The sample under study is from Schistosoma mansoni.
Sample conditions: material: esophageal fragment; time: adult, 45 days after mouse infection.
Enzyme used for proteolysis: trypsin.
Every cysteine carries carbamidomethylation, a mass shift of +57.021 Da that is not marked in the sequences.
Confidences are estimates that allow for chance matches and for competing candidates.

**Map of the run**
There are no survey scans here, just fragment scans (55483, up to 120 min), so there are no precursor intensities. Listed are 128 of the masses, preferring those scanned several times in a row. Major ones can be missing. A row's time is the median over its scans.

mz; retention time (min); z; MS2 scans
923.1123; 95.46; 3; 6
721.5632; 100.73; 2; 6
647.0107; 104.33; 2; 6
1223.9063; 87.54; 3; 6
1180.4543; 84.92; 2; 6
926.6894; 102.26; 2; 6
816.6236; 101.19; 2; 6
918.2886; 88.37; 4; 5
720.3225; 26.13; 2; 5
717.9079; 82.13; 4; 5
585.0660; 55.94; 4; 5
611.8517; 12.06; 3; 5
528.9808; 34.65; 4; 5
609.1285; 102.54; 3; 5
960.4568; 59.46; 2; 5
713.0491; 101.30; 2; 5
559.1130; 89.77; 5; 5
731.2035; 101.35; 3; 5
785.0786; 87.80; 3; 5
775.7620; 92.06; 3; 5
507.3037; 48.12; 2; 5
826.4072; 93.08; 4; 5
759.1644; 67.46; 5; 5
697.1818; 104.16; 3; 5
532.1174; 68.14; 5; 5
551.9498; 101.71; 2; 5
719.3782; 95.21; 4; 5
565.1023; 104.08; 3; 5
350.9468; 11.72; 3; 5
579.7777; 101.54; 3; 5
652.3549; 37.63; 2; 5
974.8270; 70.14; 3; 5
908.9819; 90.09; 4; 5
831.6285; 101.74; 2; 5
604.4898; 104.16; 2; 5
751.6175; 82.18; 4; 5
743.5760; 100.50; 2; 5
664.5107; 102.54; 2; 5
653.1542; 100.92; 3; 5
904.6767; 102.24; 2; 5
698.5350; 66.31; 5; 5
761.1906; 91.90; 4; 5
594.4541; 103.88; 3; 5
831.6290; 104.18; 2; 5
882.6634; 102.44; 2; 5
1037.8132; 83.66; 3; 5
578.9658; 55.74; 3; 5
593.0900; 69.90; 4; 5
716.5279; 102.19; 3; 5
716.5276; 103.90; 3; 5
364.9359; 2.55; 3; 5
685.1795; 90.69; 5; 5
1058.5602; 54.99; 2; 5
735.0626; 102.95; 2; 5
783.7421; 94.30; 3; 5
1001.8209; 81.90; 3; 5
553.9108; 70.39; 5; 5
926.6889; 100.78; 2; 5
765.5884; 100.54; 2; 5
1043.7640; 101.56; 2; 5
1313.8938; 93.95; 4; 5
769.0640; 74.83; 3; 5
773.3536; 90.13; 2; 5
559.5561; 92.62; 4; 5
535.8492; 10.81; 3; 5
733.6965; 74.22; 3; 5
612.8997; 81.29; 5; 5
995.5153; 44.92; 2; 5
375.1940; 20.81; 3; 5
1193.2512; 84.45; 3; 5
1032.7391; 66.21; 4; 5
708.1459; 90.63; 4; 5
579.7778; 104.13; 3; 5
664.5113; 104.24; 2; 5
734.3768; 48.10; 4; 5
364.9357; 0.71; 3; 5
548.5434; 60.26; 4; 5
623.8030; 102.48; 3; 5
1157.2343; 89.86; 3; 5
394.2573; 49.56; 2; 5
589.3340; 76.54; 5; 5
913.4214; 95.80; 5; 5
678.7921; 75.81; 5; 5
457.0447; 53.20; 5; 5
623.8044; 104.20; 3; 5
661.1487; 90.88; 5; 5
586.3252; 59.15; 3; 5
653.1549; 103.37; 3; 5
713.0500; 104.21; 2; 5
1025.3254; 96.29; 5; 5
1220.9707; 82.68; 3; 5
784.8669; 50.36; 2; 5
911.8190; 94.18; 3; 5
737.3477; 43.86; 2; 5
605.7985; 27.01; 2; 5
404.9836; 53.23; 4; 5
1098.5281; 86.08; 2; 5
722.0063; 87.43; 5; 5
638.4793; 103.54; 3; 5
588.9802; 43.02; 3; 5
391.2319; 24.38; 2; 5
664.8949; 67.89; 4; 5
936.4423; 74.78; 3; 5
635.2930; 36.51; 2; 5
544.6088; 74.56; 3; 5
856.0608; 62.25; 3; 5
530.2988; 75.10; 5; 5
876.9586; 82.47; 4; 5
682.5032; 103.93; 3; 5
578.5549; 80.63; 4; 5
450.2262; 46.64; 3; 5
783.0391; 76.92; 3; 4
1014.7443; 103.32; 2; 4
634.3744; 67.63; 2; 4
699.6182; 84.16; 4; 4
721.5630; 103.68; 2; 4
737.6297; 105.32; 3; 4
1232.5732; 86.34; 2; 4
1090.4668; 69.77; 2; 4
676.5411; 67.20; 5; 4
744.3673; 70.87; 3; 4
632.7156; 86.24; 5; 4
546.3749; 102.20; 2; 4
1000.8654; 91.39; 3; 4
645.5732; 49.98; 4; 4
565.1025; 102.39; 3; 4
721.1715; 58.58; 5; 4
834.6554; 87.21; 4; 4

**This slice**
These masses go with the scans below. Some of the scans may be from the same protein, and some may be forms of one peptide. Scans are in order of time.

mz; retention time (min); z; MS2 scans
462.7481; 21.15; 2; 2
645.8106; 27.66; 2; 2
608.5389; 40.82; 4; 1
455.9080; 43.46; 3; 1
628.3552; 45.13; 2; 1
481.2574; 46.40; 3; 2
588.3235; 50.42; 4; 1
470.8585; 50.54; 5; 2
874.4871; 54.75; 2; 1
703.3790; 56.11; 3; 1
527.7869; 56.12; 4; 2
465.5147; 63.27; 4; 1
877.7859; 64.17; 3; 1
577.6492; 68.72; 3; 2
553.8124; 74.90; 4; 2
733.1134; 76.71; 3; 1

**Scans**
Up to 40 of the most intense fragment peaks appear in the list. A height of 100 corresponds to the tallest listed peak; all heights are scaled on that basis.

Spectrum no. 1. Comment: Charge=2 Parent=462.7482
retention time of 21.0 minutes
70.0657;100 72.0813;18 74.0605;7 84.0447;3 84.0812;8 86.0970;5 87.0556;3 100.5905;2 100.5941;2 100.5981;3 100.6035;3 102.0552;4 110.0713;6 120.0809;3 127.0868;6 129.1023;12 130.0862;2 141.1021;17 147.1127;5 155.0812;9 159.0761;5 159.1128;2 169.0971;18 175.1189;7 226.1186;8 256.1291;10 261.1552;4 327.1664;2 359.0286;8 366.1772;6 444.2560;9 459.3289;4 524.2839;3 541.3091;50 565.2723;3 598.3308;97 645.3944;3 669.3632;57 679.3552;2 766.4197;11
Putative peptide: [Acetyl]-NVQEHKK
Match confidence: high
Protein: DUF4802 domain-containing protein (A0A5K4FEZ5)
Annotated peaks:
mz,ion
147.11,y1 +K
541.31,y4 +EHK
669.36,y5 +Q
256.13,b2 +[Acetyl]-NV
129.10,y1-H2O
130.09,y1-NH3
524.28,y4-NH3
366.18,b3-H2O
72.08,immonium V
84.04,immonium E-H2O
84.08,immonium K-NH3
87.06,immonium N
102.06,immonium E
110.07,immonium H

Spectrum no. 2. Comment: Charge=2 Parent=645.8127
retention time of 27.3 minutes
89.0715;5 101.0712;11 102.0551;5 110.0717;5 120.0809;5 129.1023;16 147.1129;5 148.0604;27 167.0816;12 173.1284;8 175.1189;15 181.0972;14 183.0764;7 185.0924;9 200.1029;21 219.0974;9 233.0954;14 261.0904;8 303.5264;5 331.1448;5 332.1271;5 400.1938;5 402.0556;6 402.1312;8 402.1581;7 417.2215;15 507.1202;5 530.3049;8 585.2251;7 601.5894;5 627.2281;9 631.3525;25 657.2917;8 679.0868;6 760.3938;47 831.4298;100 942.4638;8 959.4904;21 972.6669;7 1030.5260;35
Putative peptide: EMAQAETLNQR
Match confidence: high
Protein: Putative cyln2 (Cytoplasmic linker protein-115) (Clip-115) (A0A3Q0KGG5)
Annotated peaks:
mz,ion
175.12,y1 +R
417.22,y3 +NQ
530.30,y4 +L
631.35,y5 +T
760.39,y6 +E
831.43,y7 +A
959.49,y8 +Q
1030.53,y9 +A
261.09,b2 +EM
332.13,b3 +A
400.19,y3-NH3
942.46,y8-NH3
102.06,a1
233.10,a2
200.10,internal AQ
331.14,internal MAQ
101.07,immonium Q

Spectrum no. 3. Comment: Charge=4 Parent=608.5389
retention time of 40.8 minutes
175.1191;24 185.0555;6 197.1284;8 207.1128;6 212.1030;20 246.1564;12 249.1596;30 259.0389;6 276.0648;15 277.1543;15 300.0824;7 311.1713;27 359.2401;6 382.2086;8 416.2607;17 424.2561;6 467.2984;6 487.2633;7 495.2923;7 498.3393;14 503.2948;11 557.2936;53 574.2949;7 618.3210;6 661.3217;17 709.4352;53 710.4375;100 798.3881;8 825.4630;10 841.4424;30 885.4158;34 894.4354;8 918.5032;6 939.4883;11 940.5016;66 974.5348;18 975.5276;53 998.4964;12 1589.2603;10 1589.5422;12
Putative peptide: FSN[Deamidated]YHAEIENNLISHSSPSQR
Match confidence: very low
Other contenders: FSNYHAEIENN[Deamidated]LISHSSPSQR (very low); FSNYHAEIEN[Deamidated]NLISHSSPSQR (very low); FSNYHAEIENNLISHSSPSQR with an M+1 precursor (very low)
The 1 Da shift has two readings: isotope or deamidation.
Protein: Protein HID1 (A0A5K4EEH2)
Annotated peaks (first sequence):
mz,ion
175.12,y1 +R
487.26,y4 +PSQ
574.29,y5 +S
661.32,y6 +S
798.39,y7 +H
885.42,y8 +S
998.50,y9 +I
207.11,a2

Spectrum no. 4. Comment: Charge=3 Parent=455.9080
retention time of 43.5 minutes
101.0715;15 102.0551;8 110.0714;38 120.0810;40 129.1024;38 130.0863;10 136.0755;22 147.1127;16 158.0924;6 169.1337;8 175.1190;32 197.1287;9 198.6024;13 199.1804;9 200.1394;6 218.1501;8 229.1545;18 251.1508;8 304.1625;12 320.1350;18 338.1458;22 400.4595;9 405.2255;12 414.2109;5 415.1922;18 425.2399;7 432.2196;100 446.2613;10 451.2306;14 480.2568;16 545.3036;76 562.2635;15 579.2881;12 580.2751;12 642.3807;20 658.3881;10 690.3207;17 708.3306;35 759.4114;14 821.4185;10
Putative peptide: EAHIEQLLQER
Match confidence: very high
Protein: Putative cyln2 (Cytoplasmic linker protein-115) (Clip-115) (A0A3Q0KGG5)
Annotated peaks:
mz,ion
175.12,y1 +R
304.16,y2 +E
432.22,y3 +Q
545.30,y4 +L
658.39,y5 +L
338.15,b3 +EAH
451.23,b4 +I
580.28,b5 +E
708.33,b6 +Q
821.42,b7 +L
158.09,y1-NH3
414.21,y3-H2O
415.19,y3-NH3
320.14,b3-H2O
562.26,b5-H2O
690.32,b6-H2O
102.06,a1
251.15,internal HI
101.07,immonium Q
110.07,immonium H

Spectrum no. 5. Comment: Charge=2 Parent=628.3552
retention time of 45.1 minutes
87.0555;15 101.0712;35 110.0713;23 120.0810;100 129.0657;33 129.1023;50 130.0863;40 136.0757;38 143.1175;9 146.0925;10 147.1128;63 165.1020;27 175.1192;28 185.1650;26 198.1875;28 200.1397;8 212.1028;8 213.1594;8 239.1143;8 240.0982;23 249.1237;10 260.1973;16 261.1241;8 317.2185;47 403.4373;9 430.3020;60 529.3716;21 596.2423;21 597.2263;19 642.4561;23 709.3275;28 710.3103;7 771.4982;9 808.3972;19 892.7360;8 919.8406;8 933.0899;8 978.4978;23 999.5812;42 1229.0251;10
Putative peptide: QQNNELVLGLK
Match confidence: very high
Protein: Putative cyln2 (Cytoplasmic linker protein-115) (Clip-115) (A0A3Q0KGG5)
Annotated peaks:
mz,ion
147.11,y1 +K
260.20,y2 +L
317.22,y3 +G
430.30,y4 +L
529.37,y5 +V
642.46,y6 +L
771.50,y7 +E
999.58,y9 +NN
129.10,y1-H2O
130.09,y1-NH3
239.11,b2-H2O
240.10,b2-NH3
596.24,b5-H2O
597.23,b5-NH3
709.33,b6-H2O
710.31,b6-NH3
808.40,b7-H2O
978.50,b9-H2O
101.07,a1
185.17,internal LV-CO
213.16,internal LV
87.06,immonium N

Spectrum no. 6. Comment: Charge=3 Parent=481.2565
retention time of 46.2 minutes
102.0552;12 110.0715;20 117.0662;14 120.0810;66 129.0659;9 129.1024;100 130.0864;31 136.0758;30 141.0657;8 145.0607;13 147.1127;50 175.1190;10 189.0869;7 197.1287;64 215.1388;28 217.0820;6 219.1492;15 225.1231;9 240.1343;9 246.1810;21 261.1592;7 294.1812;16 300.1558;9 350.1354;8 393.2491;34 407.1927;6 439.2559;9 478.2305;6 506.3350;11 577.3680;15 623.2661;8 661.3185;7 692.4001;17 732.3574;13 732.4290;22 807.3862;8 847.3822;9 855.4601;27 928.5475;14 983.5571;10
Putative peptide: ELSEKYDAIFVK
Match confidence: very high
Protein: Thioredoxin (Q8T9N5)
Annotated peaks:
mz,ion
147.11,y1 +K
246.18,y2 +V
393.25,y3 +F
197.13,y3++
506.34,y4 +I
577.37,y5 +A
692.40,y6 +D
855.46,y7 +Y
983.56,y8 +K
129.10,y1-H2O
130.09,y1-NH3
225.12,b2-H2O
732.36,b6-H2O
847.38,b7-H2O
102.06,a1
215.14,a2
189.09,internal SE-CO
217.08,internal SE
261.16,internal IF
300.16,internal DAI
350.14,internal YDA
407.19,internal KYD
478.23,internal KYDA
120.08,immonium F
136.08,immonium Y

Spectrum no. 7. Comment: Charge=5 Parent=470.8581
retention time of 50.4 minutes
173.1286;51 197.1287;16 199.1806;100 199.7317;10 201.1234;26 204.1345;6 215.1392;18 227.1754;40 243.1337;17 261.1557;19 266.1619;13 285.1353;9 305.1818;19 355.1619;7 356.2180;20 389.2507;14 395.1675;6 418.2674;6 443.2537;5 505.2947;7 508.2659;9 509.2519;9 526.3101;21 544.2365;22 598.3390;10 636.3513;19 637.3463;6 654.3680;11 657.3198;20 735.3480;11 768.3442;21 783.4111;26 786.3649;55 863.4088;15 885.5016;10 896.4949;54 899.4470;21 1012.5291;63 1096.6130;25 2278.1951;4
Putative peptide: LIELKQDGDLESLLEQHKNK
Match confidence: very high
Protein: Thioredoxin (Q8T9N5)
Annotated peaks:
mz,ion
261.16,y2 +NK
389.25,y3 +K
526.31,y4 +H
654.37,y5 +Q
783.41,y6 +E
896.49,y7 +L
505.29,y8++ +L
1096.61,y9 +S
227.18,b2 +LI
356.22,b3 +E
1012.53,b9
637.35,y5-NH3
199.18,a2
173.13,internal SL-CO
201.12,internal SL
215.14,internal IE-CO
243.13,internal IE
266.16,internal HK
395.17,internal EQH
443.25,internal LESL
508.27,internal QHKN

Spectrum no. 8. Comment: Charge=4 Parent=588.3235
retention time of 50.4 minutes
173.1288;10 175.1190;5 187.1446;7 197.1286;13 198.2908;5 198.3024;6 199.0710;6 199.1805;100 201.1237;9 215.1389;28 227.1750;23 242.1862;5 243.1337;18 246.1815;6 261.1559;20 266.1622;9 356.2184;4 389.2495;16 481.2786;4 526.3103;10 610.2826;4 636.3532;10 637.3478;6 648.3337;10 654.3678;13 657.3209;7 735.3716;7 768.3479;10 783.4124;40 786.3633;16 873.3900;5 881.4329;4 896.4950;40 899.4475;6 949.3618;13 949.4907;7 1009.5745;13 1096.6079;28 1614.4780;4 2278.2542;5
Same neutral mass as scan 7, in a different charge state and at about the same time. Recurring here: that scan's b3, y2, y3, y4, y5, y6, y7 and y9.
Putative peptide: LIELKQDGDLESLLEQHKNK
Match confidence: very high
Protein: Thioredoxin (Q8T9N5)
Annotated peaks:
mz,ion
261.16,y2 +NK
389.25,y3 +K
526.31,y4 +H
654.37,y5 +Q
783.41,y6 +E
896.50,y7 +L
1009.57,y8 +L
1096.61,y9 +S
227.18,b2 +LI
356.22,b3 +E
637.35,y5-NH3
199.18,a2
173.13,internal SL-CO
201.12,internal SL
215.14,internal IE-CO
242.19,internal LK
243.13,internal IE
266.16,internal HK

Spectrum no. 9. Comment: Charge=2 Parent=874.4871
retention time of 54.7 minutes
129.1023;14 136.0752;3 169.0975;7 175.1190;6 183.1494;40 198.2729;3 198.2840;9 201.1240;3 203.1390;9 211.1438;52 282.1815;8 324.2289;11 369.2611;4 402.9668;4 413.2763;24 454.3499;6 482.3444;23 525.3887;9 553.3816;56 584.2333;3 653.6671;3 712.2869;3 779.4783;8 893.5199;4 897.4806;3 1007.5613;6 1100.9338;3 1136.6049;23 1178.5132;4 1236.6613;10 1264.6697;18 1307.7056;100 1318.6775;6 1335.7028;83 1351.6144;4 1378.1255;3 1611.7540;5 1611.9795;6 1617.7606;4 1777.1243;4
Putative peptide: RIVIAPENNEQAPLLA
Match confidence: very high
Protein: Fasting-inducible integral membrane protein tm6p1-related (C4PYV8)
Annotated peaks:
mz,ion
203.14,y2 +LA
413.28,y4 +PL
369.26,b3 +RIV
482.34,b4 +I
553.38,b5 +A
779.48,b7 +PE
893.52,b8 +N
1007.56,b9 +N
1136.60,b10 +E
1264.67,b11 +Q
1335.70,b12 +A
1318.68,b12-NH3
454.35,a4
525.39,a5
1236.66,a11
1307.71,a12
169.10,internal AP
183.15,internal PL-CO
211.14,internal PL
282.18,internal IAP
324.23,internal PLL
584.23,internal PENNE
712.29,internal PENNEQ

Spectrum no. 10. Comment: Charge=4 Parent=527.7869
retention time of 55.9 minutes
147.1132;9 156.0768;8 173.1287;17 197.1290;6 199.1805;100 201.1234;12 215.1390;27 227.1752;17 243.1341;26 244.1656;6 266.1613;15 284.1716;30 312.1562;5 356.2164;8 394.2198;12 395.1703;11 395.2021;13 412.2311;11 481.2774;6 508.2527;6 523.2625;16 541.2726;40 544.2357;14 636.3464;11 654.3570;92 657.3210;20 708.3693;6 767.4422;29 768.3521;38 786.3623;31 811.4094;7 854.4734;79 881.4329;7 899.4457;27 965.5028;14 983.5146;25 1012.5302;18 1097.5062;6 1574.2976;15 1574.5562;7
Compared with scan 7, the neutral mass is about 242.14 Da lighter. Shared peaks include scan 7's b2, b3 and b9. Moved by the same mass: scan 7's y3 to 147.11 (y1 here), y4 to 284.17 (y2 here), y5 to 412.23 (y3 here), y6 to 541.27 (y4 here), y7 to 654.36 (y5 here).
Putative peptide: LIELKQDGDLESLLEQHK
Match confidence: very high
Protein: Thioredoxin (Q8T9N5)
Annotated peaks:
mz,ion
147.11,y1 +K
284.17,y2 +H
412.23,y3 +Q
541.27,y4 +E
654.36,y5 +L
767.44,y6 +L
854.47,y7 +S
983.51,y8 +E
227.18,b2 +LI
356.22,b3 +E
1012.53,b9
266.16,y2-H2O
394.22,y3-H2O
395.20,y3-NH3
523.26,y4-H2O
636.35,y5-H2O
965.50,y8-H2O
811.41,y14-H2O++
199.18,a2
173.13,internal SL-CO
201.12,internal SL
215.14,internal IE-CO
243.13,internal IE
395.17,internal EQH
508.25,internal LEQH

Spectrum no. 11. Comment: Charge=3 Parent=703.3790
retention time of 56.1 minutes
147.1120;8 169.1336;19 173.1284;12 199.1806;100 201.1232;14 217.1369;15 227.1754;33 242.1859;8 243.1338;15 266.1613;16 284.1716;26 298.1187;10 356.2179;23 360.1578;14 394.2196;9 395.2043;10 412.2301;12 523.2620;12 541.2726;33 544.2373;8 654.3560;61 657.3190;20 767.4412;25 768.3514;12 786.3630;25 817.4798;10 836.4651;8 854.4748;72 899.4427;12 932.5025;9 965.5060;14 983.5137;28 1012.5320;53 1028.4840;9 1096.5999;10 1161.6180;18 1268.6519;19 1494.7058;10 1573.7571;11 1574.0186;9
The same neutral mass as scan 10, in a different charge state and at about the same time. Shared peaks include that scan's y1, y2, y3, y4, y5, y6, y7 and y8.
Putative peptide: LIELKQDGDLESLLEQHK
Match confidence: very high
Protein: Thioredoxin (Q8T9N5)
Annotated peaks:
mz,ion
147.11,y1 +K
284.17,y2 +H
412.23,y3 +Q
541.27,y4 +E
654.36,y5 +L
767.44,y6 +L
854.47,y7 +S
983.51,y8 +E
1096.60,y9 +L
1268.65,y11 +GD
227.18,b2 +LI
356.22,b3 +E
1012.53,b9
266.16,y2-H2O
394.22,y3-H2O
395.20,y3-NH3
523.26,y4-H2O
836.47,y7-H2O
965.51,y8-H2O
1494.71,y13-NH3
199.18,a2
173.13,internal SL-CO
201.12,internal SL
242.19,internal LK
243.13,internal IE

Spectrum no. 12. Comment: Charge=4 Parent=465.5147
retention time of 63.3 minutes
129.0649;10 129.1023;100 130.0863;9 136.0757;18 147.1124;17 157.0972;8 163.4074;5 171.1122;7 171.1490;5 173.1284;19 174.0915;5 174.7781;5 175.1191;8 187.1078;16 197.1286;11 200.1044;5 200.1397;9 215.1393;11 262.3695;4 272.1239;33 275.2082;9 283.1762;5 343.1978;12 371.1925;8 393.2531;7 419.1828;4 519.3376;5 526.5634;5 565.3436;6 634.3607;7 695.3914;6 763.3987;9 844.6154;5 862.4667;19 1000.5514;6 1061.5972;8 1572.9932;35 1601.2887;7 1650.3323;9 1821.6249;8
Putative peptide: VGDVVGASIAKVEDMIKK
Match confidence: very high
Protein: Thioredoxin (Q8T9N5)
Annotated peaks:
mz,ion
147.11,y1 +K
275.21,y2 +K
519.34,y4 +MI
634.36,y5 +D
763.40,y6 +E
862.47,y7 +V
1061.60,y9 +AK
695.39,y13++
157.10,b2 +VG
272.12,b3 +D
371.19,b4 +V
130.09,y1-NH3
129.10,a2
343.20,a4
129.06,internal GA
200.14,internal AK

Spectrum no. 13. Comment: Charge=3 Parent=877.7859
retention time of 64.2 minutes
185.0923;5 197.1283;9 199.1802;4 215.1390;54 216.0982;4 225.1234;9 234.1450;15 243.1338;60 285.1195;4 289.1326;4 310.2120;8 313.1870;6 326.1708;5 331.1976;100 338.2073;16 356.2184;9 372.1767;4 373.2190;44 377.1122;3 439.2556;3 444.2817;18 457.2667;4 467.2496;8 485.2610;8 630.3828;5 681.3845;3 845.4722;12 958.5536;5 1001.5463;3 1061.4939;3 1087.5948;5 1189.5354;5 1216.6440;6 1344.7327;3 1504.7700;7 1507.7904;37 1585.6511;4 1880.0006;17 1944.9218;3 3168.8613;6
Putative peptide: ELIELTVDDVCKEELSQSVIPSK
Match confidence: very high
Protein: Putative leucine-rich transmembrane proteins (A0A3Q0KPC2)
Annotated peaks:
mz,ion
234.15,y2 +SK
331.20,y3 +P
444.28,y4 +I
630.38,y6 +SV
845.47,y8 +SQ
958.55,y9 +L
1087.59,y10 +E
1216.64,y11 +E
1344.73,y12 +K
1504.77,y13 +C
243.13,b2 +EL
356.22,b3 +I
485.26,b4 +E
313.19,y3-H2O
225.12,b2-H2O
338.21,b3-H2O
467.25,b4-H2O
681.38,b6-H2O
215.14,a2
457.27,a4
185.09,internal PS
216.10,internal SQ
289.13,internal CK
310.21,internal VIP
372.18,internal EEL

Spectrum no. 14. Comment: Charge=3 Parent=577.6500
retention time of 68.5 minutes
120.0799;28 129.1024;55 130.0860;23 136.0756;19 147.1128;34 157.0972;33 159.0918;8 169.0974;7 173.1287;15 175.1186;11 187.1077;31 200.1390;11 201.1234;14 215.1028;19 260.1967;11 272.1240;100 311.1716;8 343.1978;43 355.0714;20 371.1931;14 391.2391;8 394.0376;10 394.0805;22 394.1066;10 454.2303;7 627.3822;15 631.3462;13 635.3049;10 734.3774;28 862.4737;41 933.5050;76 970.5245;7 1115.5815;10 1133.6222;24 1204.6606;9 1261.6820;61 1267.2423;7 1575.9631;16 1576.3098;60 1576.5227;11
Compared with scan 12, this peptide measures about 128.10 Da lighter. Shared peaks include scan 12's b2, b3, b4 and y1. Moved by the same mass, divided by the ion's charge: scan 12's y4 to 391.24 (y3 here), y6 to 635.30 (y5 here), y7 to 734.38 (y6 here), y9 to 933.51 (y8 here), y13++ to 631.35 (y12++ here).
Putative peptide: VGDVVGASIAKVEDMIK
Match confidence: very high
Protein: Thioredoxin (Q8T9N5)
Annotated peaks:
mz,ion
147.11,y1 +K
260.20,y2 +I
391.24,y3 +M
635.30,y5 +ED
734.38,y6 +V
862.47,y7 +K
933.51,y8 +A
1133.62,y10 +SI
1204.66,y11 +A
1261.68,y12 +G
631.35,y12++
157.10,b2 +VG
272.12,b3 +D
371.19,b4 +V
130.09,y1-NH3
129.10,a2
343.20,a4
173.13,internal SI-CO
187.11,internal DV-CO
200.14,internal AK
201.12,internal SI
215.10,internal DV

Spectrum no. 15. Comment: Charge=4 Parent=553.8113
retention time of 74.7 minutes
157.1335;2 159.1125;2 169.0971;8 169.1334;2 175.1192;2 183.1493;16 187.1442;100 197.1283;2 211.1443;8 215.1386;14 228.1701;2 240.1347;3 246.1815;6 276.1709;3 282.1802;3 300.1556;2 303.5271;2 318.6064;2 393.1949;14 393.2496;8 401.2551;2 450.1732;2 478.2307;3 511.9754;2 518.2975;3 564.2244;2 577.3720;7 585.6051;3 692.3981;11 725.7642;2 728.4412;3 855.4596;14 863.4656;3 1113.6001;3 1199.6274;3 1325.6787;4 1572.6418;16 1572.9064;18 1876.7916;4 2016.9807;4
Relative to scan 6, the neutral mass is about 770.47 Da heavier. Recurring here: that scan's y2, y3, y3++, y5, y6 and y7.
Putative peptide: TIAPLFKELSEKYDAIFVK
Match confidence: high
Protein: Thioredoxin (Q8T9N5)
Annotated peaks:
mz,ion
246.18,y2 +VK
393.25,y3 +F
197.13,y3++
577.37,y5 +AI
692.40,y6 +D
855.46,y7 +Y
1199.63,y10 +SEK
215.14,b2 +TI
228.17,y2-H2O
187.14,a2
169.10,internal AP
183.15,internal PL-CO
211.14,internal PL
276.17,internal FK
282.18,internal IAP
300.16,internal DAI
478.23,internal KYDA
518.30,internal LFKE

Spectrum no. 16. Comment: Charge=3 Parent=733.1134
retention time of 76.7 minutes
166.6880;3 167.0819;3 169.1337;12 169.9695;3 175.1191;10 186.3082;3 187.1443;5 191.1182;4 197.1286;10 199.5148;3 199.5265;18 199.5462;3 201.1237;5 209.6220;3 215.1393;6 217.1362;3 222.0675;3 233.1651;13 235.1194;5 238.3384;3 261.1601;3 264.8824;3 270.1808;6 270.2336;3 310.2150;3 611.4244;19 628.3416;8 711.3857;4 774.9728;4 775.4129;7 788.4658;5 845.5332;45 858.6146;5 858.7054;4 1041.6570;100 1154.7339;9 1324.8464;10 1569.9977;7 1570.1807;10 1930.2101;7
Putative peptide: FLQNGTLVGLLPVPHPILIR
Match confidence: high
Protein: Protein HID1 (A0A5K4EEH2)
Annotated peaks:
mz,ion
175.12,y1 +R
611.42,y5
845.53,y7 +PH
1041.66,y9 +PV
1154.73,y10 +L
1324.85,y12 +GL
261.16,b2 +FL
233.17,a2
169.13,internal PV-CO
187.14,internal TL-CO
197.13,internal PV
215.14,internal TL
235.12,internal PH
270.18,internal LVG
310.22,internal LPV

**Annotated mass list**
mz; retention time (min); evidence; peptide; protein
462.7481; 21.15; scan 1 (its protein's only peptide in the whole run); [Acetyl]-NVQEHKK; DUF4802 domain-containing protein (A0A5K4FEZ5) (rests on one peptide)
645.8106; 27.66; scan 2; EMAQAETLNQR; Putative cyln2 (Cytoplasmic linker protein-115) (Clip-115) (A0A3Q0KGG5)
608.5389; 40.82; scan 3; FSN[Deamidated]YHAEIENNLISHSSPSQR (uncertain); Protein HID1 (A0A5K4EEH2)
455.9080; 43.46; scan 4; EAHIEQLLQER; Putative cyln2 (Cytoplasmic linker protein-115) (Clip-115) (A0A3Q0KGG5)
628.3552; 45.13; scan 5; QQNNELVLGLK; Putative cyln2 (Cytoplasmic linker protein-115) (Clip-115) (A0A3Q0KGG5)
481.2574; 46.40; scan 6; ELSEKYDAIFVK; Thioredoxin (Q8T9N5)
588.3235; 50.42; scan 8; LIELKQDGDLESLLEQHKNK; Thioredoxin (Q8T9N5)
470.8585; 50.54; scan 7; LIELKQDGDLESLLEQHKNK; Thioredoxin (Q8T9N5)
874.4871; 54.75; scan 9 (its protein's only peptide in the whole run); RIVIAPENNEQAPLLA; Fasting-inducible integral membrane protein tm6p1-related (C4PYV8) (rests on one peptide)
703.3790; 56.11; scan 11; LIELKQDGDLESLLEQHK; Thioredoxin (Q8T9N5)
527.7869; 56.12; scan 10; LIELKQDGDLESLLEQHK; Thioredoxin (Q8T9N5)
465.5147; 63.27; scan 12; VGDVVGASIAKVEDMIKK; Thioredoxin (Q8T9N5)
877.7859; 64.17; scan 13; ELIELTVDDVCKEELSQSVIPSK; Putative leucine-rich transmembrane proteins (A0A3Q0KPC2)
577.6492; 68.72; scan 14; VGDVVGASIAKVEDMIK; Thioredoxin (Q8T9N5)
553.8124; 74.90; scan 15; TIAPLFKELSEKYDAIFVK; Thioredoxin (Q8T9N5)
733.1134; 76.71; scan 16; FLQNGTLVGLLPVPHPILIR; Protein HID1 (A0A5K4EEH2)

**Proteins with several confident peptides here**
- Scans 2, 4 and 5: 3 peptides of Putative cyln2 (Cytoplasmic linker protein-115) (Clip-115) (A0A3Q0KGG5). These scans cover residues 302-312, 327-337 and 545-555 of its 1086 residues.
- Scans 3 and 16: 2 peptides of Protein HID1 (A0A5K4EEH2). These scans cover residues 740-760 and 903-922 of its 965 residues.
- Scans 6, 7, 8, 10, 11, 12, 14 and 15: 6 peptides of Thioredoxin (Q8T9N5). These scans cover residues 4-23, 39-57 and 87-104 of its 106 residues.